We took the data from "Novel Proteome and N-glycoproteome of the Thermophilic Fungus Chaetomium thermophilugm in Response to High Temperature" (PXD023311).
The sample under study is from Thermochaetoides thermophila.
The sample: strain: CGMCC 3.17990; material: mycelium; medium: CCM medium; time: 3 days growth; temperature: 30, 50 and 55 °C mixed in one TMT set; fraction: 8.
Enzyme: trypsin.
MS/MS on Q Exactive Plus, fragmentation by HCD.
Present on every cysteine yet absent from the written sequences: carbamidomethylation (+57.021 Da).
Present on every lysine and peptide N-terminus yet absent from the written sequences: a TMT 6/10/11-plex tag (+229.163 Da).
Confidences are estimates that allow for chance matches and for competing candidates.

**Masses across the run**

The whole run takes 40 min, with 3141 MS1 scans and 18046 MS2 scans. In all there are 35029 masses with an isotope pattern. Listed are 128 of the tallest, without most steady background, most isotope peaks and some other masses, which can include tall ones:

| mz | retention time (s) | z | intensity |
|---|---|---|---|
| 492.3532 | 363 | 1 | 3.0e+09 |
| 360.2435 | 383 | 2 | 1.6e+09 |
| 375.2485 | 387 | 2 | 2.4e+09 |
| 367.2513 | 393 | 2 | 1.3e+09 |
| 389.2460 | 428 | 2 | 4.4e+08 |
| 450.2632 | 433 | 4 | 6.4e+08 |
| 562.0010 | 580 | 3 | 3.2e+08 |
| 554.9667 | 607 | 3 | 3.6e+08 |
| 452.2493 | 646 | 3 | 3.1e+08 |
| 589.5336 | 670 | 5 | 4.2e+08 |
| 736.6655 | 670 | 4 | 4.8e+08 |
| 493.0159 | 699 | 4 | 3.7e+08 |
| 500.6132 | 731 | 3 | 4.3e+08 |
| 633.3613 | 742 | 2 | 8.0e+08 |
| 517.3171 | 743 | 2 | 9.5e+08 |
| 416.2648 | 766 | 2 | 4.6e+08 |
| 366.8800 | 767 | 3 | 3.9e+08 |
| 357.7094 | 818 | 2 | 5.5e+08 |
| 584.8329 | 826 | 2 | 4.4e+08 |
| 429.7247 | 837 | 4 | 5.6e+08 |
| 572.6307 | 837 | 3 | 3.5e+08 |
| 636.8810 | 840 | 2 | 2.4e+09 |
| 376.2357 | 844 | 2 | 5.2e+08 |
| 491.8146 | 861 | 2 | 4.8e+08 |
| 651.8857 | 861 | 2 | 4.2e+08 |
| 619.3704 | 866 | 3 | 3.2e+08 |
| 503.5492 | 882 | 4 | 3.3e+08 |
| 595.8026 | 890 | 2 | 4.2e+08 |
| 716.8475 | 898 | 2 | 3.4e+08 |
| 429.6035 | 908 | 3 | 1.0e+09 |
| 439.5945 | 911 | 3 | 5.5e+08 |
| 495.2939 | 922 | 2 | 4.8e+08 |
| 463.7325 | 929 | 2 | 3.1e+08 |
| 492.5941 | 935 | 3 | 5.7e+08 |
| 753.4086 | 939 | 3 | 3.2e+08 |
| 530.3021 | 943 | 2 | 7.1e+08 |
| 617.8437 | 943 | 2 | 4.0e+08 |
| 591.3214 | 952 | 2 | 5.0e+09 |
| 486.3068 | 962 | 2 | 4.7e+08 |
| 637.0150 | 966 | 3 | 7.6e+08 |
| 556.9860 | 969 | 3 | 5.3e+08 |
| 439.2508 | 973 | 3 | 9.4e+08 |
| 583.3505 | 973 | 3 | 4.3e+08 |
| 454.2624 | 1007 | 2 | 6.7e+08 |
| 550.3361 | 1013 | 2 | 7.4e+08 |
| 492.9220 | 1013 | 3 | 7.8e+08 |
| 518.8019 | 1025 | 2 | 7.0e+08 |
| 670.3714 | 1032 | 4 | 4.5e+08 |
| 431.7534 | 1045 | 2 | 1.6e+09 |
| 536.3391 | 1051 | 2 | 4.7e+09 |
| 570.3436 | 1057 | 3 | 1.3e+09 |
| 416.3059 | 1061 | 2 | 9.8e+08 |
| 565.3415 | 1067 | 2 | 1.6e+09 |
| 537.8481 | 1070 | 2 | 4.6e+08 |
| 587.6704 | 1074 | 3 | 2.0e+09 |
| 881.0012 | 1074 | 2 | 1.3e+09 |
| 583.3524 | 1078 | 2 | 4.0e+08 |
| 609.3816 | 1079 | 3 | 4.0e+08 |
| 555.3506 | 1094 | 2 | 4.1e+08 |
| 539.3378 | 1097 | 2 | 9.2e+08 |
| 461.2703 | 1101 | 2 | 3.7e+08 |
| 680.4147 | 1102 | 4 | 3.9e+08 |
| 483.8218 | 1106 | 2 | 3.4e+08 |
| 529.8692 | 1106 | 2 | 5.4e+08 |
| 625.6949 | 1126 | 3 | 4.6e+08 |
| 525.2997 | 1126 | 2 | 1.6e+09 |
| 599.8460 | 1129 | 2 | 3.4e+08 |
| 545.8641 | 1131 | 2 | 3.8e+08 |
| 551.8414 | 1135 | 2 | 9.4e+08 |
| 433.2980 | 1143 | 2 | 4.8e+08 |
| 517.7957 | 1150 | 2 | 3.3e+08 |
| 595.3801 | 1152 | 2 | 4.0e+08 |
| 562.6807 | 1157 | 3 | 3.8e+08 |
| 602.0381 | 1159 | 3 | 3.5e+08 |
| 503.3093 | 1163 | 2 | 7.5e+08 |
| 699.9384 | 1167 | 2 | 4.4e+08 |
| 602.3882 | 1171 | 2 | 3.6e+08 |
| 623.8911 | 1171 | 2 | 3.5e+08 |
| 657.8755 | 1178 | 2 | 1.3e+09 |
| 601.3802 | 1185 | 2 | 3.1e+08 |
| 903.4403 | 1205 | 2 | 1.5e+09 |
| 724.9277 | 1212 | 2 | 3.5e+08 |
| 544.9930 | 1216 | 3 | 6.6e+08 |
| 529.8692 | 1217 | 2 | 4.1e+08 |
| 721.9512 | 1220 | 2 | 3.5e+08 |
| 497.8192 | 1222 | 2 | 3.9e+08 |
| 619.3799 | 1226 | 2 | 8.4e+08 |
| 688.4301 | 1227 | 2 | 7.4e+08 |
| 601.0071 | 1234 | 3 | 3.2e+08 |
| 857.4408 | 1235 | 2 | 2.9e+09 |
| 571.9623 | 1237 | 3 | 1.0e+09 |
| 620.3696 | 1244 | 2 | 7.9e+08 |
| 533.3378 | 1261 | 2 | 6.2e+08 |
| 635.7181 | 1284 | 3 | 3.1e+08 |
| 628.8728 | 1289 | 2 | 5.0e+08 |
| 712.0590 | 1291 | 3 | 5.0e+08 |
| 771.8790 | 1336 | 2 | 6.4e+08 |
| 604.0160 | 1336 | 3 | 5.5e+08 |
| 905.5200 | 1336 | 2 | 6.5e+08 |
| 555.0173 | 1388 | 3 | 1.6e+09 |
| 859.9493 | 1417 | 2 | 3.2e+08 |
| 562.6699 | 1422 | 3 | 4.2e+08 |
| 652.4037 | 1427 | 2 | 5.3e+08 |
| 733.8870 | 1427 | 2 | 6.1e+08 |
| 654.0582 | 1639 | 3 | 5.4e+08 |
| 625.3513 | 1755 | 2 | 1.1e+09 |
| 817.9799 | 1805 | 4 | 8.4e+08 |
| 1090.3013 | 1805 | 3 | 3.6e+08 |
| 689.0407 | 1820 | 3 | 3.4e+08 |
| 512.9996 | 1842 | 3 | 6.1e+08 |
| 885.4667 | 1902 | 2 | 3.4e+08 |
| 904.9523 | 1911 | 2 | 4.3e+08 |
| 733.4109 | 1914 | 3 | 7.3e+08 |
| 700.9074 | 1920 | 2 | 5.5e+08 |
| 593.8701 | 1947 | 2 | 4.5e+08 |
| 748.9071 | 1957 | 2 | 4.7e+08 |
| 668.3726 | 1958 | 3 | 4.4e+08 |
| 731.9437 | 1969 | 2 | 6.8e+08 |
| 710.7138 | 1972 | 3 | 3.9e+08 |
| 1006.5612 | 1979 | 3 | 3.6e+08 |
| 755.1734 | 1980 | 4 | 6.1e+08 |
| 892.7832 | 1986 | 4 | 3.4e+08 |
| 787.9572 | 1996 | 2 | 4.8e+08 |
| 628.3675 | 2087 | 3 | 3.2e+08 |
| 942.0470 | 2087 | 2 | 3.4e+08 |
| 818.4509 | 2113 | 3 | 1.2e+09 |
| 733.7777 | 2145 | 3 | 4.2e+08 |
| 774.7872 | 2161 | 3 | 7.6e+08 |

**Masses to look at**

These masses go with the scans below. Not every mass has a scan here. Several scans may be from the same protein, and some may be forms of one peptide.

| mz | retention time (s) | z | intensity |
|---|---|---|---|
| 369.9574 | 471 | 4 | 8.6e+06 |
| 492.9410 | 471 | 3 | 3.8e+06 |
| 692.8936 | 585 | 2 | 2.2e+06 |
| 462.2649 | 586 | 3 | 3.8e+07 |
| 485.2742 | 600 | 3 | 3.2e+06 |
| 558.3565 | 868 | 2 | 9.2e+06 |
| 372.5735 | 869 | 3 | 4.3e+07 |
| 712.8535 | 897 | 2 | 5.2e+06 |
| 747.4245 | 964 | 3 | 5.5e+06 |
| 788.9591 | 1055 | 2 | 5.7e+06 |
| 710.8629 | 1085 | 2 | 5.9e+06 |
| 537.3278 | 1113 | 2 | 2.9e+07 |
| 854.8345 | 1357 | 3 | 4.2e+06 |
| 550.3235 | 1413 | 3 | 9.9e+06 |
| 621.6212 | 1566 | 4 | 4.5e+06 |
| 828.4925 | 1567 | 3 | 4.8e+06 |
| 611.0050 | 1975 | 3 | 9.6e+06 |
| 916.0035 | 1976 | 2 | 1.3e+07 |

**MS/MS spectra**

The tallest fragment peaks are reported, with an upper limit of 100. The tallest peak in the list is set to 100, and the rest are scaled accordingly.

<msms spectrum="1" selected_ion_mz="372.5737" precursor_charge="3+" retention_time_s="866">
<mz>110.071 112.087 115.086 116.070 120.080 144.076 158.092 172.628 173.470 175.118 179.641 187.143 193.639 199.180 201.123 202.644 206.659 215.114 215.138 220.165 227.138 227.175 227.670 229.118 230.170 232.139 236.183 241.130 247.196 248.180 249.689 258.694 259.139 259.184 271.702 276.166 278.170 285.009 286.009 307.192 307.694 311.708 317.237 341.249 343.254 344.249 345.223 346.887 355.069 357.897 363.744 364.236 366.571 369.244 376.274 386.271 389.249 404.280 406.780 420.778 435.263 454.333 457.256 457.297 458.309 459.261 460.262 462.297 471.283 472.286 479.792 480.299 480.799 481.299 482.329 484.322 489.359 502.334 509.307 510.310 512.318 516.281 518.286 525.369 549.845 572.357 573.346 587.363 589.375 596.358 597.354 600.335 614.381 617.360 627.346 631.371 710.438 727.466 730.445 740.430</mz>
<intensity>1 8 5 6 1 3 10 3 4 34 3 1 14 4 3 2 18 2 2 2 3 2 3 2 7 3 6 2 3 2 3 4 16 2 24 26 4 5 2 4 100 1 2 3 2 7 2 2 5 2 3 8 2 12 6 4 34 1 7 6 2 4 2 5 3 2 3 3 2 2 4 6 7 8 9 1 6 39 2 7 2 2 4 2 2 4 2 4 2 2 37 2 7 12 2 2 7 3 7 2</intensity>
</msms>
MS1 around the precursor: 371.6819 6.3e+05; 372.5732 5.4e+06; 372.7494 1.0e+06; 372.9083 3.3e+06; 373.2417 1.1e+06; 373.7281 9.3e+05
Assignments: 175.118: y1 +R; 276.166: y2 +T; 389.249: y3 +I; 502.334: y4 +I; 617.360: y5 +D; 730.445: y6 +I; 386.271: b1 +R; 193.639: b1(2+); 614.381: b3 +ID; 307.694: b3(2+); 727.466: b4 +I; 364.236: b4(2+); 420.778: b5(2+) +I; 158.092: y1-NH3; 259.139: y2-NH3; 484.322: y4-H2O; 600.335: y5-NH3; 482.329: b2-NH3; 597.354: b3-NH3; 710.438: b4-NH3; 462.297: b6-H2O(2+); 366.571: p-H2O(3+); 187.143: internal IT-CO; 199.180: internal II-CO; 201.123: internal ID-CO; 215.138: internal IT; 227.175: internal II; 229.118: internal ID; 112.087: imm. R-NH3; 230.170: whole tag
Best hit: RIDIITR - near certain, 99%

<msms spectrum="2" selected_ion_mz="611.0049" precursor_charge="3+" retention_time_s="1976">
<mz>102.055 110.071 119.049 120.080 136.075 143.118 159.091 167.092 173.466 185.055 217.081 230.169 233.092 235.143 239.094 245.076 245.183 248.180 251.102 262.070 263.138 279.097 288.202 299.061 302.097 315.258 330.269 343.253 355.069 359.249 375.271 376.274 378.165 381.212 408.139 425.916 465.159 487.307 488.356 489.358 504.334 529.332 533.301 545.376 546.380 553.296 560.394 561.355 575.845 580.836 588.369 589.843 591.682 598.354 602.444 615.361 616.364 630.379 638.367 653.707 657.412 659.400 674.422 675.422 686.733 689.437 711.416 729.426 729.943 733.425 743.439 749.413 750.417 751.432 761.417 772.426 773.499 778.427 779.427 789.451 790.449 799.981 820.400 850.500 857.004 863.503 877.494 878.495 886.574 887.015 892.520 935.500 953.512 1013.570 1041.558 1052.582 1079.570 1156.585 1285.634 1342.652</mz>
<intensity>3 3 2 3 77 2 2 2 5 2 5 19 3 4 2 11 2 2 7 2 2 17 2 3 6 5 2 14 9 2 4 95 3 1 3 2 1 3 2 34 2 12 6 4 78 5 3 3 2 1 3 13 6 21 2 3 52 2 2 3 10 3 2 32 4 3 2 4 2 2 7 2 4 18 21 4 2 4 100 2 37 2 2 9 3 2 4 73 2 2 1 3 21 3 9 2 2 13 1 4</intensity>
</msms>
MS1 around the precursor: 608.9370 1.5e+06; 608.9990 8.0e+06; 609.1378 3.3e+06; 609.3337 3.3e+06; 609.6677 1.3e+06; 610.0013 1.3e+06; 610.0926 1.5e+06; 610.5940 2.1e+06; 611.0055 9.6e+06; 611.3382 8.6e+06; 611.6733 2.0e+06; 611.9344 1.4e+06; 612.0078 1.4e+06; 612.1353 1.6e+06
Assignments: 376.274: y1 +K; 489.358: y2 +L; 245.183: y2(2+); 546.380: y3 +G; 675.422: y4 +E; 790.449: y5 +D; 953.512: y6 +Y; 1052.582: y7 +V; 343.253: b1 +I; 529.332: b2 +W; 616.364: b3 +S; 779.427: b4 +Y; 878.495: b5 +V; 1041.558: b6 +Y; 1156.585: b7 +D; 1285.634: b8 +E; 1342.652: b9 +G; 359.249: y1-NH3; 657.412: y4-H2O; 935.500: y6-H2O; 598.354: b3-H2O; 761.417: b4-H2O; 315.258: a1; 588.369: a3; 751.432: a4; 850.500: a5; 1013.570: a6; 217.081: internal DE-CO; 233.092: internal SY-H2O; 235.143: internal YV-CO; 245.076: internal DE; 251.102: internal SY; 263.138: internal YV; 279.097: internal YD; 302.097: internal DEG; 378.165: internal VYD; 408.139: internal YDE; 465.159: internal YDEG; 102.055: imm. E; 136.075: imm. Y; 159.091: imm. W; 230.169: whole tag
Best hit: IWSYVYDEGLK - near certain, 99%

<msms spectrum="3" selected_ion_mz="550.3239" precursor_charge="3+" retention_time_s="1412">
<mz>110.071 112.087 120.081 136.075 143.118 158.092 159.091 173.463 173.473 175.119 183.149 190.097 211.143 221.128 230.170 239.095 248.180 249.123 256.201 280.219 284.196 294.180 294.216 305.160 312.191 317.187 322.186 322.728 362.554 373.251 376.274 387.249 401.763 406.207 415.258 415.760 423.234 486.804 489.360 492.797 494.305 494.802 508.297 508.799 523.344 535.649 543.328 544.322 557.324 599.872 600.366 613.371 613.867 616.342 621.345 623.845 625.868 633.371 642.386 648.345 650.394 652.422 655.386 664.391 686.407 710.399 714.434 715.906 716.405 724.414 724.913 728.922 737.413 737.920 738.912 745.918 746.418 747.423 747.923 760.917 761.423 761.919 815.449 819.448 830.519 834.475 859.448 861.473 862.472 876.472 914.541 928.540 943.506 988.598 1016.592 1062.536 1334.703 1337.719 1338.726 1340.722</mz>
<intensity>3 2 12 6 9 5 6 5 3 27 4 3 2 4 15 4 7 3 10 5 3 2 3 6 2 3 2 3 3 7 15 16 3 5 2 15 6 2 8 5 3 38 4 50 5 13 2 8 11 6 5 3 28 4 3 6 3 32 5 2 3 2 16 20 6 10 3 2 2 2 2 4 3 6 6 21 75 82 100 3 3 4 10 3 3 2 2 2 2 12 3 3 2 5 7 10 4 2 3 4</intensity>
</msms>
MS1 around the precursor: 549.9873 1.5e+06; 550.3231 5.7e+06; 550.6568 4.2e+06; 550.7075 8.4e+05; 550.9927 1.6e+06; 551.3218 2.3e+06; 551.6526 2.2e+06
Assignments: 175.119: y1 +R; 322.186: y2 +F; 423.234: y3 +T; 633.371: y5 +PI; 317.187: y5(2+); 819.448: y6 +W; 876.472: y7 +G; 1062.536: y9 +GE; 294.216: b1(2+) +K; 322.728: b2(2+) +G; 387.249: b3(2+) +E; 830.519: b4 +G; 415.760: b4(2+); 1016.592: b5 +W; 508.799: b5(2+); 557.324: b6(2+) +P; 613.867: b7(2+) +I; 664.391: b8(2+) +T; 737.920: b9(2+) +F; 158.092: y1-NH3; 305.160: y2-NH3; 406.207: y3-NH3; 616.342: y5-NH3; 859.448: y7-NH3; 655.386: b8-H2O(2+); 728.922: b9-H2O(2+); 988.598: a5; 544.322: p-H2O(3+); 294.180: internal PIT-H2O; 312.191: internal PIT; 112.087: imm. R-NH3; 120.081: imm. F; 159.091: imm. W; 230.170: whole tag
Best hit: KGEGWPITFR - near certain, 99%

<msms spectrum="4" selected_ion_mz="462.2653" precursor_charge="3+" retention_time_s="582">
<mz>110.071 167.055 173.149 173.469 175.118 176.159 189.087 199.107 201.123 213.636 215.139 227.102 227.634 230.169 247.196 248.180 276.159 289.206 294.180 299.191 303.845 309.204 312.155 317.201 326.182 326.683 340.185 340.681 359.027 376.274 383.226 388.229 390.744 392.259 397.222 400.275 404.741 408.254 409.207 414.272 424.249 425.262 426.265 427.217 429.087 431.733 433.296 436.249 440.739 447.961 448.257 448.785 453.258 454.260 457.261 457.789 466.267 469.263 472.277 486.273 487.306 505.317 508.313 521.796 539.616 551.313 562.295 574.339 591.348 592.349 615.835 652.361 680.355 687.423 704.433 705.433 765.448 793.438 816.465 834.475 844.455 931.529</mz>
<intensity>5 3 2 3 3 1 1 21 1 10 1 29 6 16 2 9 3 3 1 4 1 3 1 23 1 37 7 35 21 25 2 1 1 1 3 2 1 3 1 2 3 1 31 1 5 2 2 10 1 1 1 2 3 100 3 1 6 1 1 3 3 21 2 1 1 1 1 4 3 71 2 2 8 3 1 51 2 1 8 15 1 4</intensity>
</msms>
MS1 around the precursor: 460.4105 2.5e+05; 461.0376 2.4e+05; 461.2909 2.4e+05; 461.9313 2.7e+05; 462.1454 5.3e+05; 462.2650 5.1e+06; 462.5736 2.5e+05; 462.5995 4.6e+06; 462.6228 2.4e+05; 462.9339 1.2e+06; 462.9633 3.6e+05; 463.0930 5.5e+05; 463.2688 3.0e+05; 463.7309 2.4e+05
Assignments: 376.274: y1 +K; 505.317: y2 +E; 592.349: y3 +S; 705.433: y4 +L; 834.475: y5 +E; 931.529: y6 +P; 466.267: y6(2+); 317.201: b1 +S; 454.260: b2 +H; 227.634: b2(2+); 551.313: b3 +P; 276.159: b3(2+); 680.355: b4 +E; 340.681: b4(2+); 793.438: b5 +L; 397.222: b5(2+); 440.739: b6(2+) +S; 487.306: y2-H2O; 574.339: y3-H2O; 687.423: y4-H2O; 816.465: y5-H2O; 457.261: y6-H2O(2+); 436.249: b2-H2O; 431.733: b6-H2O(2+); 289.206: a1; 426.265: a2; 652.361: a4; 765.448: a5; 199.107: internal PE-CO; 201.123: internal LS; 227.102: internal PE; 340.185: internal PEL; 427.217: internal PELS; 110.071: imm. H; 230.169: whole tag
Best hit: SHPELSEK - near certain, 99%

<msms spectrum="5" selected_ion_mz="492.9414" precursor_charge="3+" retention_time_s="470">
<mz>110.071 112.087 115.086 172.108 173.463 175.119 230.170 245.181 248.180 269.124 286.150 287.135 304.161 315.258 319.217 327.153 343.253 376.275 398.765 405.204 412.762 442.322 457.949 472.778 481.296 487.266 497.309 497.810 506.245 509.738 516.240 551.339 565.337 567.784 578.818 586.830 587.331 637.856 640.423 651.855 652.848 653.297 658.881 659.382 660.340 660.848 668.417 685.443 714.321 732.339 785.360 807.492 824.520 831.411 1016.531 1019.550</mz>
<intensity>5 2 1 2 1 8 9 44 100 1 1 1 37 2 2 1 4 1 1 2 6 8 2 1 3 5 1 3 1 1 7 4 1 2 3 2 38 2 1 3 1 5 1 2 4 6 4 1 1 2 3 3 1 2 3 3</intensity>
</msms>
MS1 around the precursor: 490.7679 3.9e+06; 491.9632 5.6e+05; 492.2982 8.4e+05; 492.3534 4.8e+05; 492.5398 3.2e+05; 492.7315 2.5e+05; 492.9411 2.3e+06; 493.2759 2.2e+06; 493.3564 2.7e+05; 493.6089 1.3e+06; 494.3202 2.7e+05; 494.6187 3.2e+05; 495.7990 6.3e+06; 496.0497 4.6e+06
Assignments: 175.119: y1 +R; 304.161: y2 +E; 516.240: y4 +PD; 653.297: y5 +H; 327.153: y5(2+); 405.204: y6(2+) +R; 567.784: y9(2+) +VPE; 343.253: b1 +I; 442.322: b2 +V; 668.417: b4 +PE; 824.520: b5 +R; 412.762: b5(2+); 481.296: b6(2+) +H; 587.331: b8(2+) +PD; 651.855: b9(2+) +E; 286.150: y2-H2O; 287.135: y2-NH3; 509.738: y8-NH3(2+); 807.492: b5-NH3; 472.778: b6-NH3(2+); 578.818: b8-NH3(2+); 315.258: a1; 640.423: a4; 487.266: p-NH3(3+); 506.245: internal RHPD; 732.339: internal PERHPD; 110.071: imm. H; 112.087: imm. R-NH3; 230.170: whole tag
Best hit: IVPERHPDER - near certain, 99%

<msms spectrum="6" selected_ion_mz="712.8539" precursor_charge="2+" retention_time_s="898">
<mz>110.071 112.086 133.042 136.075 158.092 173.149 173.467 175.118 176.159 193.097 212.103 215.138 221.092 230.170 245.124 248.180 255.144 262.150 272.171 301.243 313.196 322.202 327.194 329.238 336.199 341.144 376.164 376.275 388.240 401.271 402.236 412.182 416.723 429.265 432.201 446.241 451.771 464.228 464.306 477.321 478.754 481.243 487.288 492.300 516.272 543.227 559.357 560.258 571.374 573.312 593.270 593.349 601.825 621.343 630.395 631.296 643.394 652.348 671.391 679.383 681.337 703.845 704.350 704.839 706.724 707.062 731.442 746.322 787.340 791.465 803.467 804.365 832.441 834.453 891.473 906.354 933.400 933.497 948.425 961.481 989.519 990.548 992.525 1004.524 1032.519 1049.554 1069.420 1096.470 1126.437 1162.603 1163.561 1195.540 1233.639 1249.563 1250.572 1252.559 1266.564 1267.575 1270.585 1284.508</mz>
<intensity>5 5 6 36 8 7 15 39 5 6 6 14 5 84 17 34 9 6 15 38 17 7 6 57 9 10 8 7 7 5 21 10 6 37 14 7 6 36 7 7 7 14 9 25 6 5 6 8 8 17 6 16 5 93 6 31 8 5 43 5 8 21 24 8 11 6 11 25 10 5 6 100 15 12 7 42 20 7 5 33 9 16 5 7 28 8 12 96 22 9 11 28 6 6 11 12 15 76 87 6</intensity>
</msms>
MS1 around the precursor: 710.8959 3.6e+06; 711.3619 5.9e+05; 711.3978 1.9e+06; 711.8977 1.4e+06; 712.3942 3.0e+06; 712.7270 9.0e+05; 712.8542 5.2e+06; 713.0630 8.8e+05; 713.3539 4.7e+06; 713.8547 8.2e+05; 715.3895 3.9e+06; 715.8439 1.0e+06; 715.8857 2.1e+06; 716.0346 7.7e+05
Assignments: 175.118: y1 +R; 262.150: y2 +S; 464.228: y4 +AM; 593.270: y5 +E; 804.365: y7 +PN; 933.400: y8 +E; 1096.470: y9 +Y; 329.238: b1 +V; 492.300: b2 +Y; 621.343: b3 +E; 832.441: b5 +PN; 961.481: b6 +E; 1032.519: b7 +A; 1163.561: b8 +M; 158.092: y1-NH3; 245.124: y2-NH3; 376.164: y3-NH3; 787.340: y7-NH3; 301.243: a1; 464.306: a2; 593.349: a3; 1004.524: a7; 703.845: p-H2O(2+); 212.103: internal PN; 341.144: internal EPN; 412.182: internal PNEA; 112.086: imm. R-NH3; 136.075: imm. Y; 230.170: whole tag; 704.350: p-H2O(2+) isotope
Best hit: VYEPNEAMSR - near certain, 99%

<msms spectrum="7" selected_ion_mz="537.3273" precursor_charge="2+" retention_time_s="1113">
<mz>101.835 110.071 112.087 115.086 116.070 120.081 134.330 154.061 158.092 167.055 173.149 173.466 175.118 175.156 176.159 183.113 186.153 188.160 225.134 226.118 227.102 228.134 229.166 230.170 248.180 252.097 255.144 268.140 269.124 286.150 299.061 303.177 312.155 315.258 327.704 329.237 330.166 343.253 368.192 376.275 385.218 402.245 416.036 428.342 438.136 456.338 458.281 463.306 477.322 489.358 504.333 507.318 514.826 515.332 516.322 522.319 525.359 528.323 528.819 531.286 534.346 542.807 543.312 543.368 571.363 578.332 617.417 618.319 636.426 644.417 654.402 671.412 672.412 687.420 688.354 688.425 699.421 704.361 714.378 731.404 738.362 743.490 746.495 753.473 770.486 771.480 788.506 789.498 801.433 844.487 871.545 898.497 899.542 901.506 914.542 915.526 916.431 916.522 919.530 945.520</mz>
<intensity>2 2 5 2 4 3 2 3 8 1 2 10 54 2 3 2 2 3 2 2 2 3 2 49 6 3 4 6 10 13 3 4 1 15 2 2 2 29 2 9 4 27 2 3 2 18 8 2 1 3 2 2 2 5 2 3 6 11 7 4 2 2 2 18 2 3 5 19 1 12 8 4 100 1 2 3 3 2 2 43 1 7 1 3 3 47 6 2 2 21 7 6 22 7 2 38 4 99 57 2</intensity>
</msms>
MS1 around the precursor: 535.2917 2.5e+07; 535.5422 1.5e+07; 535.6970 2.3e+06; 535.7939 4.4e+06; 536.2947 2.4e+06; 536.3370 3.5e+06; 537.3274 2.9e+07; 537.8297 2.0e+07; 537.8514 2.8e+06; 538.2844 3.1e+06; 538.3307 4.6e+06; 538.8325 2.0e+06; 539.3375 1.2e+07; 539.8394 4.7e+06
Assignments: 175.118: y1 +R; 303.177: y2 +Q; 402.245: y3 +V; 531.286: y4 +E; 618.319: y5 +S; 731.404: y6 +L; 343.253: b1 +L; 456.338: b2 +L; 543.368: b3 +S; 672.412: b4 +E; 771.480: b5 +V; 899.542: b6 +Q; 158.092: y1-NH3; 286.150: y2-NH3; 385.218: y3-NH3; 714.378: y6-NH3; 525.359: b3-H2O; 654.402: b4-H2O; 753.473: b5-H2O; 315.258: a1; 428.342: a2; 644.417: a4; 743.490: a5; 871.545: a6; 528.323: p-H2O(2+); 528.819: p-NH3(2+); 228.134: internal VQ; 312.155: internal LSE-H2O; 330.166: internal LSE; 112.087: imm. R-NH3; 230.170: whole tag
Best hit: LLSEVQR - near certain, 99%

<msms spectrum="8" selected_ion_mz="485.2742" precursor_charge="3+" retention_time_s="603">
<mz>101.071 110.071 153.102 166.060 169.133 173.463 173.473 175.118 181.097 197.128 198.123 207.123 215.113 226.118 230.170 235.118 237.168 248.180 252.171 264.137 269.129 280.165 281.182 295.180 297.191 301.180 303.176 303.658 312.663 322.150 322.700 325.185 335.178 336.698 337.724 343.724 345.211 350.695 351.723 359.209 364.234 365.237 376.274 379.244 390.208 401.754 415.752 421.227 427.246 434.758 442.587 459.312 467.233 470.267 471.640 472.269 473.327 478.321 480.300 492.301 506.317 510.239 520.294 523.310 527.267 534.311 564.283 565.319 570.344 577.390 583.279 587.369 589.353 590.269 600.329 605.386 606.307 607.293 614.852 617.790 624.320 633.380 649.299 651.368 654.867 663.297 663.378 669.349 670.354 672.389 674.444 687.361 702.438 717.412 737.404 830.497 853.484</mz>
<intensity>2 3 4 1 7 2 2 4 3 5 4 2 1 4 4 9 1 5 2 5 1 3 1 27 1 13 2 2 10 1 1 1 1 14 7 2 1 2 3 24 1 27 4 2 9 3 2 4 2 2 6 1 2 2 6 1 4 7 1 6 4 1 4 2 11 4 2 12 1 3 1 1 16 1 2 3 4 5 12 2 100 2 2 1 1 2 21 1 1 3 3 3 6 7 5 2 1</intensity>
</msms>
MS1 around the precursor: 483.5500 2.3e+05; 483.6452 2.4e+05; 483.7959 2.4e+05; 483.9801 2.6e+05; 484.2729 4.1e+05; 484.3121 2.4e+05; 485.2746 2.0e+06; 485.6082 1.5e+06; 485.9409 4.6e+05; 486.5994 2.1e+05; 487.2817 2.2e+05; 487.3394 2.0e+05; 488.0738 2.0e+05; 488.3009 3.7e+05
Assignments: none made
Best hit: unassigned

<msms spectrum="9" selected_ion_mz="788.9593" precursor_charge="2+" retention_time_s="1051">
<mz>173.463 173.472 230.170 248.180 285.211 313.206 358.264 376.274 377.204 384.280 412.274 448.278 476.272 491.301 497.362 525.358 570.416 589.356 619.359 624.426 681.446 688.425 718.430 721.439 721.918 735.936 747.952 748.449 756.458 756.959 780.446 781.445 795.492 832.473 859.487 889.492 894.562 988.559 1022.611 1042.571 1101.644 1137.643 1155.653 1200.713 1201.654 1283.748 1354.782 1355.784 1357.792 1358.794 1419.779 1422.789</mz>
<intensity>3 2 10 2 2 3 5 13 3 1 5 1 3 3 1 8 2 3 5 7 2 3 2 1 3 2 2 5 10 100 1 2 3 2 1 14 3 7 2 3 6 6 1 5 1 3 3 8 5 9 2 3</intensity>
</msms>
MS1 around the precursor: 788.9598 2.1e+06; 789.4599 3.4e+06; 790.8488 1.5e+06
Assignments: 376.274: y1 +K; 491.301: y2 +D; 619.359: y3 +Q; 718.430: y4 +V; 832.473: y5 +N; 889.492: y6 +G; 988.559: y7 +V; 1101.644: y8 +L; 1200.713: y9 +V; 377.204: b1 +M(ox); 476.272: b2 +V; 589.356: b3 +L; 688.425: b4 +V; 859.487: b6 +GN; 358.264: y1-H2O; 412.274: b2-CH4SO; 525.358: b3-CH4SO; 624.426: b4-CH4SO; 681.446: b5-CH4SO; 795.492: b6-CH4SO; 894.562: b7-CH4SO; 1022.611: b8-CH4SO; 1137.643: b9-CH4SO; 448.278: a2; 756.959: p-CH4SO(2+); 780.446: p-NH3(2+); 230.170: whole tag
Best hit: M(ox)VLVGNVQDK - near certain, 99%

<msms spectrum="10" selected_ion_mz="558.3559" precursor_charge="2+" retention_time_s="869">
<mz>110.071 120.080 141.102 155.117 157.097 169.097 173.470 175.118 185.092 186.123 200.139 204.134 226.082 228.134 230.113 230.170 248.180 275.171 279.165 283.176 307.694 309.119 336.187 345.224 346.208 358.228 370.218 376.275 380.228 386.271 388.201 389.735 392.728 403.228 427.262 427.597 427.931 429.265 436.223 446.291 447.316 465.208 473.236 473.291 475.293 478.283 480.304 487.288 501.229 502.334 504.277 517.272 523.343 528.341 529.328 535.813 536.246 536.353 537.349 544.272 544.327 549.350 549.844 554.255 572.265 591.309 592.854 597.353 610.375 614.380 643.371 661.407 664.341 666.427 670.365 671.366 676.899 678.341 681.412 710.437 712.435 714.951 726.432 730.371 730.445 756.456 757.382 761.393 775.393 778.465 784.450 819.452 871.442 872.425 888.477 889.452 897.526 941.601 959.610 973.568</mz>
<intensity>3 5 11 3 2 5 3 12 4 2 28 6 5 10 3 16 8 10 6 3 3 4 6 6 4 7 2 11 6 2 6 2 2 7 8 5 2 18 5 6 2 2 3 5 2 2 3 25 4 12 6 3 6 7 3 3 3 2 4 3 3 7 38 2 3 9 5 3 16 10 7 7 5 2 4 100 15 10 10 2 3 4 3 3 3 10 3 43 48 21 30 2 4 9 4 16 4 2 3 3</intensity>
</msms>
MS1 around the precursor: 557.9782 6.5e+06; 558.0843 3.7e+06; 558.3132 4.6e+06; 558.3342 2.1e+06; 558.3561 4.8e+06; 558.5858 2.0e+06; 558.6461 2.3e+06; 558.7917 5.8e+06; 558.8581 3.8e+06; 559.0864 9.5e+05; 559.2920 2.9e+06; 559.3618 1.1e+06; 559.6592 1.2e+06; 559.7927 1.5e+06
Same neutral mass as scan 1, at another charge and at about the same time. Shared peaks include scan 1's b1, b3, y1, y4 and y6.
Assignments: 175.118: y1 +R; 502.334: y4 +IIT; 730.445: y6 +ID; 386.271: b1 +R; 614.380: b3 +ID; 941.601: b6 +IIT; 712.435: y6-H2O; 597.353: b3-NH3; 710.437: b4-NH3; 549.350: p-H2O(2+); 549.844: p-NH3(2+); 230.170: whole tag
Best hit: RIDIITR - likely, 75%

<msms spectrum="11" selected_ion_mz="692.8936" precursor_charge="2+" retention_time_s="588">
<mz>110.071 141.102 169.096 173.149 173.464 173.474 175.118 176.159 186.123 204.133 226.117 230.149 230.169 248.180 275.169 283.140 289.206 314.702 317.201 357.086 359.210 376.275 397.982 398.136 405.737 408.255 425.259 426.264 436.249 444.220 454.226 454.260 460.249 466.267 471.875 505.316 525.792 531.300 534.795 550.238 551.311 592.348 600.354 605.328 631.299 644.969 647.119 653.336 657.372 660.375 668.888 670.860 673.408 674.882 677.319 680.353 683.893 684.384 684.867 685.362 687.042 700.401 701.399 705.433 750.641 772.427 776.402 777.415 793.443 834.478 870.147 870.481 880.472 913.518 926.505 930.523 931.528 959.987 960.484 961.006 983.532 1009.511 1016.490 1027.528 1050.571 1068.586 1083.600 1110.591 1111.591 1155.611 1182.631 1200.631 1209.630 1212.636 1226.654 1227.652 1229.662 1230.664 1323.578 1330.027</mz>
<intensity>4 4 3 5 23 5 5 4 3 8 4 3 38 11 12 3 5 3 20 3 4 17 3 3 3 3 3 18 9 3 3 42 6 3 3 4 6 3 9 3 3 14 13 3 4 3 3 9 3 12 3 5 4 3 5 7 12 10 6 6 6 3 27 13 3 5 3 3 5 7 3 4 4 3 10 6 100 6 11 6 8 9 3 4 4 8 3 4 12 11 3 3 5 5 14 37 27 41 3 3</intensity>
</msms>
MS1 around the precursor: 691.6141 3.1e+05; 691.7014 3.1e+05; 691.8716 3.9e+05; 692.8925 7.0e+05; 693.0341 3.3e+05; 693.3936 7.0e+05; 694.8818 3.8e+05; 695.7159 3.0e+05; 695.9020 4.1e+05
Same neutral mass as scan 4, at another charge and at about the same time. Recurring here: scan 4's b5, y1, y2, y3, y4, y5, y6 and y6(2+).
Assignments: 376.275: y1 +K; 505.316: y2 +E; 592.348: y3 +S; 705.433: y4 +L; 834.478: y5 +E; 931.528: y6 +P; 466.267: y6(2+); 1068.586: y7 +H; 534.795: y7(2+); 317.201: b1 +S; 454.260: b2 +H; 551.311: b3 +P; 680.353: b4 +E; 793.443: b5 +L; 880.472: b6 +S; 1009.511: b7 +E; 913.518: y6-H2O; 1050.571: y7-H2O; 525.792: y7-H2O(2+); 436.249: b2-H2O; 289.206: a1; 426.264: a2; 683.893: p-H2O(2+); 684.384: p-NH3(2+); 110.071: imm. H; 230.169: whole tag
Best hit: SHPELSEK - near certain, 99%

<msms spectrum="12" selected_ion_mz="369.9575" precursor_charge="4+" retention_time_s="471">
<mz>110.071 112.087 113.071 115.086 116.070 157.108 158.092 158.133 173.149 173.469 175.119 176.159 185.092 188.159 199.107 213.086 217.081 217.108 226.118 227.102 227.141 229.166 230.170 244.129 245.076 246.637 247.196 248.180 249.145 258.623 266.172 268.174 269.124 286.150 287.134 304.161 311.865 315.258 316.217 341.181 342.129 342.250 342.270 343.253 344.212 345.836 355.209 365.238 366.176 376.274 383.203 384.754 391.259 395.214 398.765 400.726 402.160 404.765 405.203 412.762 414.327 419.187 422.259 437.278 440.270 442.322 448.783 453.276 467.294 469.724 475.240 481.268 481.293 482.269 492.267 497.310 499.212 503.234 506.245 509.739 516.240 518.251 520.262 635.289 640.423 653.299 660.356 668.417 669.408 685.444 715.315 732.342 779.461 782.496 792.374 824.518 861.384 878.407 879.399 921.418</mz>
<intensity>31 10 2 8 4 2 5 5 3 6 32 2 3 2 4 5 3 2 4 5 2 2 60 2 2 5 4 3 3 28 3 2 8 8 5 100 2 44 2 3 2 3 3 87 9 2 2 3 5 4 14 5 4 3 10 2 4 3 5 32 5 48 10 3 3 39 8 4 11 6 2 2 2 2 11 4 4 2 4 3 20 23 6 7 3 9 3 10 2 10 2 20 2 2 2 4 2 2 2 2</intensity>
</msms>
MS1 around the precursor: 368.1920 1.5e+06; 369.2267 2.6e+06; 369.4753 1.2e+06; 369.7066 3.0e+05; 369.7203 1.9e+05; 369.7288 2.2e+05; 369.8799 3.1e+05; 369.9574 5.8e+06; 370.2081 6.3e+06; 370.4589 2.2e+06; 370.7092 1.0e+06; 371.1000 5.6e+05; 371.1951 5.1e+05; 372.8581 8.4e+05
The same neutral mass as scan 5, in a different charge state and at about the same time. Recurring here: scan 5's b5, b5(2+), b6(2+), y1, y2, y4, y5 and y6(2+).
Assignments: 175.119: y1 +R; 304.161: y2 +E; 419.187: y3 +D; 516.240: y4 +P; 258.623: y4(2+); 653.299: y5 +H; 405.203: y6(2+) +R; 469.724: y7(2+) +E; 518.251: y8(2+) +P; 345.836: y8(3+); 343.253: b1 +I; 442.322: b2 +V; 668.417: b4 +PE; 824.518: b5 +R; 412.762: b5(2+); 481.293: b6(2+) +H; 157.108: y1-H2O; 158.092: y1-NH3; 286.150: y2-H2O; 287.134: y2-NH3; 402.160: y3-NH3; 499.212: y4-NH3; 635.289: y5-H2O; 792.374: y6-NH3; 921.418: y7-NH3; 509.739: y8-NH3(2+); 315.258: a1; 414.327: a2; 640.423: a4; 185.092: internal PD-CO; 199.107: internal PE-CO; 213.086: internal PD; 217.081: internal DE-CO; 227.102: internal PE; 245.076: internal DE; 342.129: internal PDE; 383.203: internal PER; 482.269: internal VPER; 506.245: internal RHPD; 520.262: internal PERH; 732.342: internal PERHPD; 110.071: imm. H; 112.087: imm. R-NH3; 230.170: whole tag
Best hit: IVPERHPDER - near certain, 99%

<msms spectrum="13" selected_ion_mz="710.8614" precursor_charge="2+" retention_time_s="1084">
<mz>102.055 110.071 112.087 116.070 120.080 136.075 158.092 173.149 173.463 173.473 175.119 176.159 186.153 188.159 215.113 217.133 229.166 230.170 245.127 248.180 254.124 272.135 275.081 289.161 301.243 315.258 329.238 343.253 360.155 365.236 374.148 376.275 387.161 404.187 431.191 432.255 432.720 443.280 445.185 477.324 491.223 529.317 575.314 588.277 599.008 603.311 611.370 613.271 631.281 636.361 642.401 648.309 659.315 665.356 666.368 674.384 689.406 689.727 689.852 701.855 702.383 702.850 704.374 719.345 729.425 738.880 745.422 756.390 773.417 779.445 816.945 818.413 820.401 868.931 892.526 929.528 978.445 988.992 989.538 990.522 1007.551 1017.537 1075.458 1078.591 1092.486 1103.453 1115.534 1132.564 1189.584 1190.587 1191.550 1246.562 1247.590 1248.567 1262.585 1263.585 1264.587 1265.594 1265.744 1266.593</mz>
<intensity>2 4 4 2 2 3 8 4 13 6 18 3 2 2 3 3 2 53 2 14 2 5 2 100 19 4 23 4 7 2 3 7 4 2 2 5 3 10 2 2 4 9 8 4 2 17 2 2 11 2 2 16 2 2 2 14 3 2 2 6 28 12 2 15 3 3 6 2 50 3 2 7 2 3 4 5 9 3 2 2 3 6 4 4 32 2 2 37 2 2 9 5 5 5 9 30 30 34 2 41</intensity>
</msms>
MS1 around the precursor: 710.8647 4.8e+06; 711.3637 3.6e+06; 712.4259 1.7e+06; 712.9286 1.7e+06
Assignments: 175.119: y1 +R; 289.161: y3 +GG; 404.187: y4 +D; 648.309: y6 +PF; 719.345: y7 +A; 818.413: y8 +V; 978.445: y9 +C; 1092.486: y10 +N; 329.238: b1 +V; 443.280: b2 +N; 603.311: b3 +C; 702.383: b4 +V; 773.417: b5 +A; 1017.537: b7 +PF; 1132.564: b8 +D; 1189.584: b9 +G; 158.092: y1-NH3; 215.113: y2-NH3; 272.135: y3-NH3; 387.161: y4-NH3; 631.281: y6-NH3; 1075.458: y10-NH3; 756.390: b5-NH3; 1115.534: b8-NH3; 301.243: a1; 575.314: a3; 674.384: a4; 745.422: a5; 989.538: a7; 701.855: p-H2O(2+); 217.133: internal PF-CO; 245.127: internal PF; 275.081: internal NC; 360.155: internal PFD; 374.148: internal NCV; 431.191: internal APFD; 445.185: internal NCVA; 112.087: imm. R-NH3; 120.080: imm. F; 230.170: whole tag; 1190.587: b9 isotope
Best hit: VNCVAPFDGGR - near certain, 99%

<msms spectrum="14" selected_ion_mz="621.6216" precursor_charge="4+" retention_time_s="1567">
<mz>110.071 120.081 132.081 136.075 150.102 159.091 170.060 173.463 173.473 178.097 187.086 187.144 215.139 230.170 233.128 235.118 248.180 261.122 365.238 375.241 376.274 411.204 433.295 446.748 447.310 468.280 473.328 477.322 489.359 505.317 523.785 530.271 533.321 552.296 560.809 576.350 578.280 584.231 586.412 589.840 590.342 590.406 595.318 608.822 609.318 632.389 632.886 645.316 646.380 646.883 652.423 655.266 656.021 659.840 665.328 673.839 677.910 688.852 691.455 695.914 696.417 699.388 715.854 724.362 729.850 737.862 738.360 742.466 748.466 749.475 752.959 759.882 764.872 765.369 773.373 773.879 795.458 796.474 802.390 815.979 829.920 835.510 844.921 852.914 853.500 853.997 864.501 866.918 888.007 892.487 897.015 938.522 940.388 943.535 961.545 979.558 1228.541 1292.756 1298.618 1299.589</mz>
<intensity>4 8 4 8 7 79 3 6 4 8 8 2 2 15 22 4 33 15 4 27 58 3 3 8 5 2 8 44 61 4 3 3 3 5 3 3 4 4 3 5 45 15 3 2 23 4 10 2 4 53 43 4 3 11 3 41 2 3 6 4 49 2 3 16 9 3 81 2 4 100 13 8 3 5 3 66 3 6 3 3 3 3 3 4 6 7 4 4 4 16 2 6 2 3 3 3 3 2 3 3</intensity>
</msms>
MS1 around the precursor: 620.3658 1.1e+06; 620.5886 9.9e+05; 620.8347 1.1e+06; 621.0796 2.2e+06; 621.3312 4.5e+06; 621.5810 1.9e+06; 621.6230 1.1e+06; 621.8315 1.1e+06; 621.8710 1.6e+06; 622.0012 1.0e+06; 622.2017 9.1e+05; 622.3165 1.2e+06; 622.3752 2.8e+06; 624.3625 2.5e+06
Assignments: 376.274: y1 +K; 477.322: y2 +T; 590.406: y3 +L; 691.455: y4 +T; 835.510: y6 +GS; 979.558: y8 +SG; 533.321: b5(2+); 590.342: b6(2+) +N; 1292.756: b7 +I; 646.883: b7(2+); 696.417: b8(2+) +V; 752.959: b9(2+) +L; 796.474: b10(2+) +S; 853.500: b12(2+) +GG; 897.015: b13(2+) +S; 961.545: y8-H2O; 815.979: b11-H2O(2+); 888.007: b13-H2O(2+); 938.522: b14-H2O(2+); 136.075: imm. Y; 230.170: whole tag; 853.997: b12(2+) isotope
Best hit: KDLYSNIVLSGGSTLTK - near certain, 99%

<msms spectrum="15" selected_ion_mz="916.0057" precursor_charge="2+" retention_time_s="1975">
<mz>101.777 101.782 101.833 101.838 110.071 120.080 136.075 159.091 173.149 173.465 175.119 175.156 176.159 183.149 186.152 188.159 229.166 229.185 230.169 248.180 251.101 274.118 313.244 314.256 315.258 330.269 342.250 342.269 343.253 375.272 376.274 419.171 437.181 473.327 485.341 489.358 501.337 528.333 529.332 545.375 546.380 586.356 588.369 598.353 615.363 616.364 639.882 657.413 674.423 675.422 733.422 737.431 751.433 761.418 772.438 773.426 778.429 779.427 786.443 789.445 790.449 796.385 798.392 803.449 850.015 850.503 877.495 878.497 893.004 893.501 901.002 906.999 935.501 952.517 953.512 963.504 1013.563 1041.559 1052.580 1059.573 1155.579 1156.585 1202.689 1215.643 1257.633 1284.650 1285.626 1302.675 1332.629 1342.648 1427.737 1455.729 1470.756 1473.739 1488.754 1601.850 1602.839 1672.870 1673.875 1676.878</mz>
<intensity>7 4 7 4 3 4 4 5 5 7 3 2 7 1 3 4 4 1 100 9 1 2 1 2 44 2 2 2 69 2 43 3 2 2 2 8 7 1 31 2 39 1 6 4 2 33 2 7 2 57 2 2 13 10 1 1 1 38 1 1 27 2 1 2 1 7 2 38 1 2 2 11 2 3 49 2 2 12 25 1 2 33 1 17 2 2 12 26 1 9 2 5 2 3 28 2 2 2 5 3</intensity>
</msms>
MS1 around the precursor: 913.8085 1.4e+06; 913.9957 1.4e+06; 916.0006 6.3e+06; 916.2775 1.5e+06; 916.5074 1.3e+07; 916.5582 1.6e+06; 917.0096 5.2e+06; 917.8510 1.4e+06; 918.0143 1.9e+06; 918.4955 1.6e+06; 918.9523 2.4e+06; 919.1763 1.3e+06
Same neutral mass as scan 2, at another charge and at about the same time. Recurring here: scan 2's b9, y1, y2, y3, y4, y5, y6 and y7.
Assignments: 376.274: y1 +K; 489.358: y2 +L; 546.380: y3 +G; 675.422: y4 +E; 790.449: y5 +D; 953.512: y6 +Y; 1052.580: y7 +V; 1215.643: y8 +Y; 1302.675: y9 +S; 1488.754: y10 +W; 343.253: b1 +I; 529.332: b2 +W; 616.364: b3 +S; 779.427: b4 +Y; 878.497: b5 +V; 1041.559: b6 +Y; 1156.585: b7 +D; 1285.626: b8 +E; 1342.648: b9 +G; 1455.729: b10 +L; 657.413: y4-H2O; 772.438: y5-H2O; 773.426: y5-NH3; 935.501: y6-H2O; 1470.756: y10-H2O; 598.353: b3-H2O; 761.418: b4-H2O; 315.258: a1; 501.337: a2; 588.369: a3; 751.433: a4; 850.503: a5; 1013.563: a6; 1257.633: a8; 1427.737: a10; 906.999: p-H2O(2+); 251.101: internal SY; 274.118: internal WS; 419.171: internal WSY-H2O; 437.181: internal WSY; 136.075: imm. Y; 159.091: imm. W; 230.169: whole tag
Best hit: IWSYVYDEGLK - near certain, 99%

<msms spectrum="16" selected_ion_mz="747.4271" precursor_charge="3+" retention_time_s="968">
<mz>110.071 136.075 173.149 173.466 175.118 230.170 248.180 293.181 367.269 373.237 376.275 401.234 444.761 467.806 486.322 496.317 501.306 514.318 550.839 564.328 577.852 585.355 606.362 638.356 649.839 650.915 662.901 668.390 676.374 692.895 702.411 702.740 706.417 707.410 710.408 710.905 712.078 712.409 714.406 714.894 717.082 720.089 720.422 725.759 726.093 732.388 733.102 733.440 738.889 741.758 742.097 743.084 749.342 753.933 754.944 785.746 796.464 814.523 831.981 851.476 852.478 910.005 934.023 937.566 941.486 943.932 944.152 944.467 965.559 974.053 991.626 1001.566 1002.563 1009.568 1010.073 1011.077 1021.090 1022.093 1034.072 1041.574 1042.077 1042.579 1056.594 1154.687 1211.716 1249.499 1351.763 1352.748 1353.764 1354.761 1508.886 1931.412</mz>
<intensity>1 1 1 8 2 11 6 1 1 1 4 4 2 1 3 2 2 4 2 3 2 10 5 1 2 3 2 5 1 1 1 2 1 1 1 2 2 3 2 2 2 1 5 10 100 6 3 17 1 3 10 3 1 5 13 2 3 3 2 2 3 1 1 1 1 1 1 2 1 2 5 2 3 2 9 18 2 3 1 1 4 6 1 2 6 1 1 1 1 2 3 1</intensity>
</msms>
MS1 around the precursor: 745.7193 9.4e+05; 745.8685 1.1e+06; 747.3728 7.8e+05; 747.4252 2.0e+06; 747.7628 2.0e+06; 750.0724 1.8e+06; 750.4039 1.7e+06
Assignments: 376.275: y1 +K; 367.269: y2(2+) +K; 467.806: y4(2+) +SN; 991.626: y5 +G; 496.317: y5(2+); 1154.687: y6 +Y; 577.852: y6(2+); 1211.716: y7 +G; 606.362: y7(2+); 662.901: y8(2+) +I; 706.417: y9(2+) +S; 1508.886: y10 +P; 754.944: y10(2+); 401.234: b2 +GN; 514.318: b3 +L; 585.355: b4 +A; 732.388: b5 +M(ox); 668.390: b5-CH4SO; 852.478: b7-CH4SO; 965.559: b8-CH4SO; 373.237: a2; 486.322: a3; 726.093: p-CH4SO(3+); 136.075: imm. Y; 230.170: whole tag
Best hit: GNLAM(ox)PSIGYGSNKK - near certain, 99%

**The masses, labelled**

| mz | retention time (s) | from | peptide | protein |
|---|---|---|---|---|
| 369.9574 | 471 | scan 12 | IVPERHPDER | RHO1 GDP-GTP exchange protein 1-like protein (G0RZY6) |
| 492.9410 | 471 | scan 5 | IVPERHPDER | RHO1 GDP-GTP exchange protein 1-like protein (G0RZY6) |
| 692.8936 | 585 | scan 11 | SHPELSEK | ribose-phosphate diphosphokinase (G0S6S9) |
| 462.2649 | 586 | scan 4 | SHPELSEK | ribose-phosphate diphosphokinase (G0S6S9) |
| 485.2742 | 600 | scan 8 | unlabelled | - |
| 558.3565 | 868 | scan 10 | RIDIITR (uncertain) | 60S ribosomal protein L32-like protein (G0S6V4), if the peptide is right |
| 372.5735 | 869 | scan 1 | RIDIITR | 60S ribosomal protein L32-like protein (G0S6V4) |
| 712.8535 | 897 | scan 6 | VYEPNEAMSR | RHO1 GDP-GTP exchange protein 1-like protein (G0RZY6) |
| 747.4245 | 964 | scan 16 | GNLAM(ox)PSIGYGSNKK | 60S ribosomal protein L32-like protein (G0S6V4) |
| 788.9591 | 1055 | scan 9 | M(ox)VLVGNVQDK | ribose-phosphate diphosphokinase (G0S6S9) |
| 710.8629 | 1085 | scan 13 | VNCVAPFDGGR | RHO1 GDP-GTP exchange protein 1-like protein (G0RZY6) |
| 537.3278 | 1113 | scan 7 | LLSEVQR | Centractin (G0SE70) |
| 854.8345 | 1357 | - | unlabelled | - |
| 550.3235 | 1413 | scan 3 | KGEGWPITFR | RHO1 GDP-GTP exchange protein 1-like protein (G0RZY6) |
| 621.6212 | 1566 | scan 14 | KDLYSNIVLSGGSTLTK | Centractin (G0SE70) |
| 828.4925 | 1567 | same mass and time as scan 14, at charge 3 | KDLYSNIVLSGGSTLTK | Centractin (G0SE70) |
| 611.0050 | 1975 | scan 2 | IWSYVYDEGLK | Centractin (G0SE70) |
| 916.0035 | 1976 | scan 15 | IWSYVYDEGLK | Centractin (G0SE70) |

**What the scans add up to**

- Scans 1 and 16: 2 peptides of 60S ribosomal protein L32-like protein (CTHT_0027000, G0S6V4, Chaetomium thermophilum). These scans cover residues 49-63 and 106-112 of its 131 residues. Scan 10 may belong here too.
- Scans 2, 7, 14 and 15: 3 peptides of Centractin (CTHT_0062690, G0SE70, Chaetomium thermophilum). These scans cover residues 88-98, 284-300 and 306-312 of its 367 residues.
- Scans 3, 5, 6, 12 and 13: 4 peptides of RHO1 GDP-GTP exchange protein 1-like protein (CTHT_0008080, G0RZY6, Chaetomium thermophilum). These scans cover residues 259-268, 886-895, 951-961 and 1066-1075 of its 1306 residues.
- Scans 4, 9 and 11: 2 peptides of ribose-phosphate diphosphokinase (CTHT_0035470, G0S6S9, Chaetomium thermophilum). These scans cover residues 16-23 and 230-239 of its 343 residues.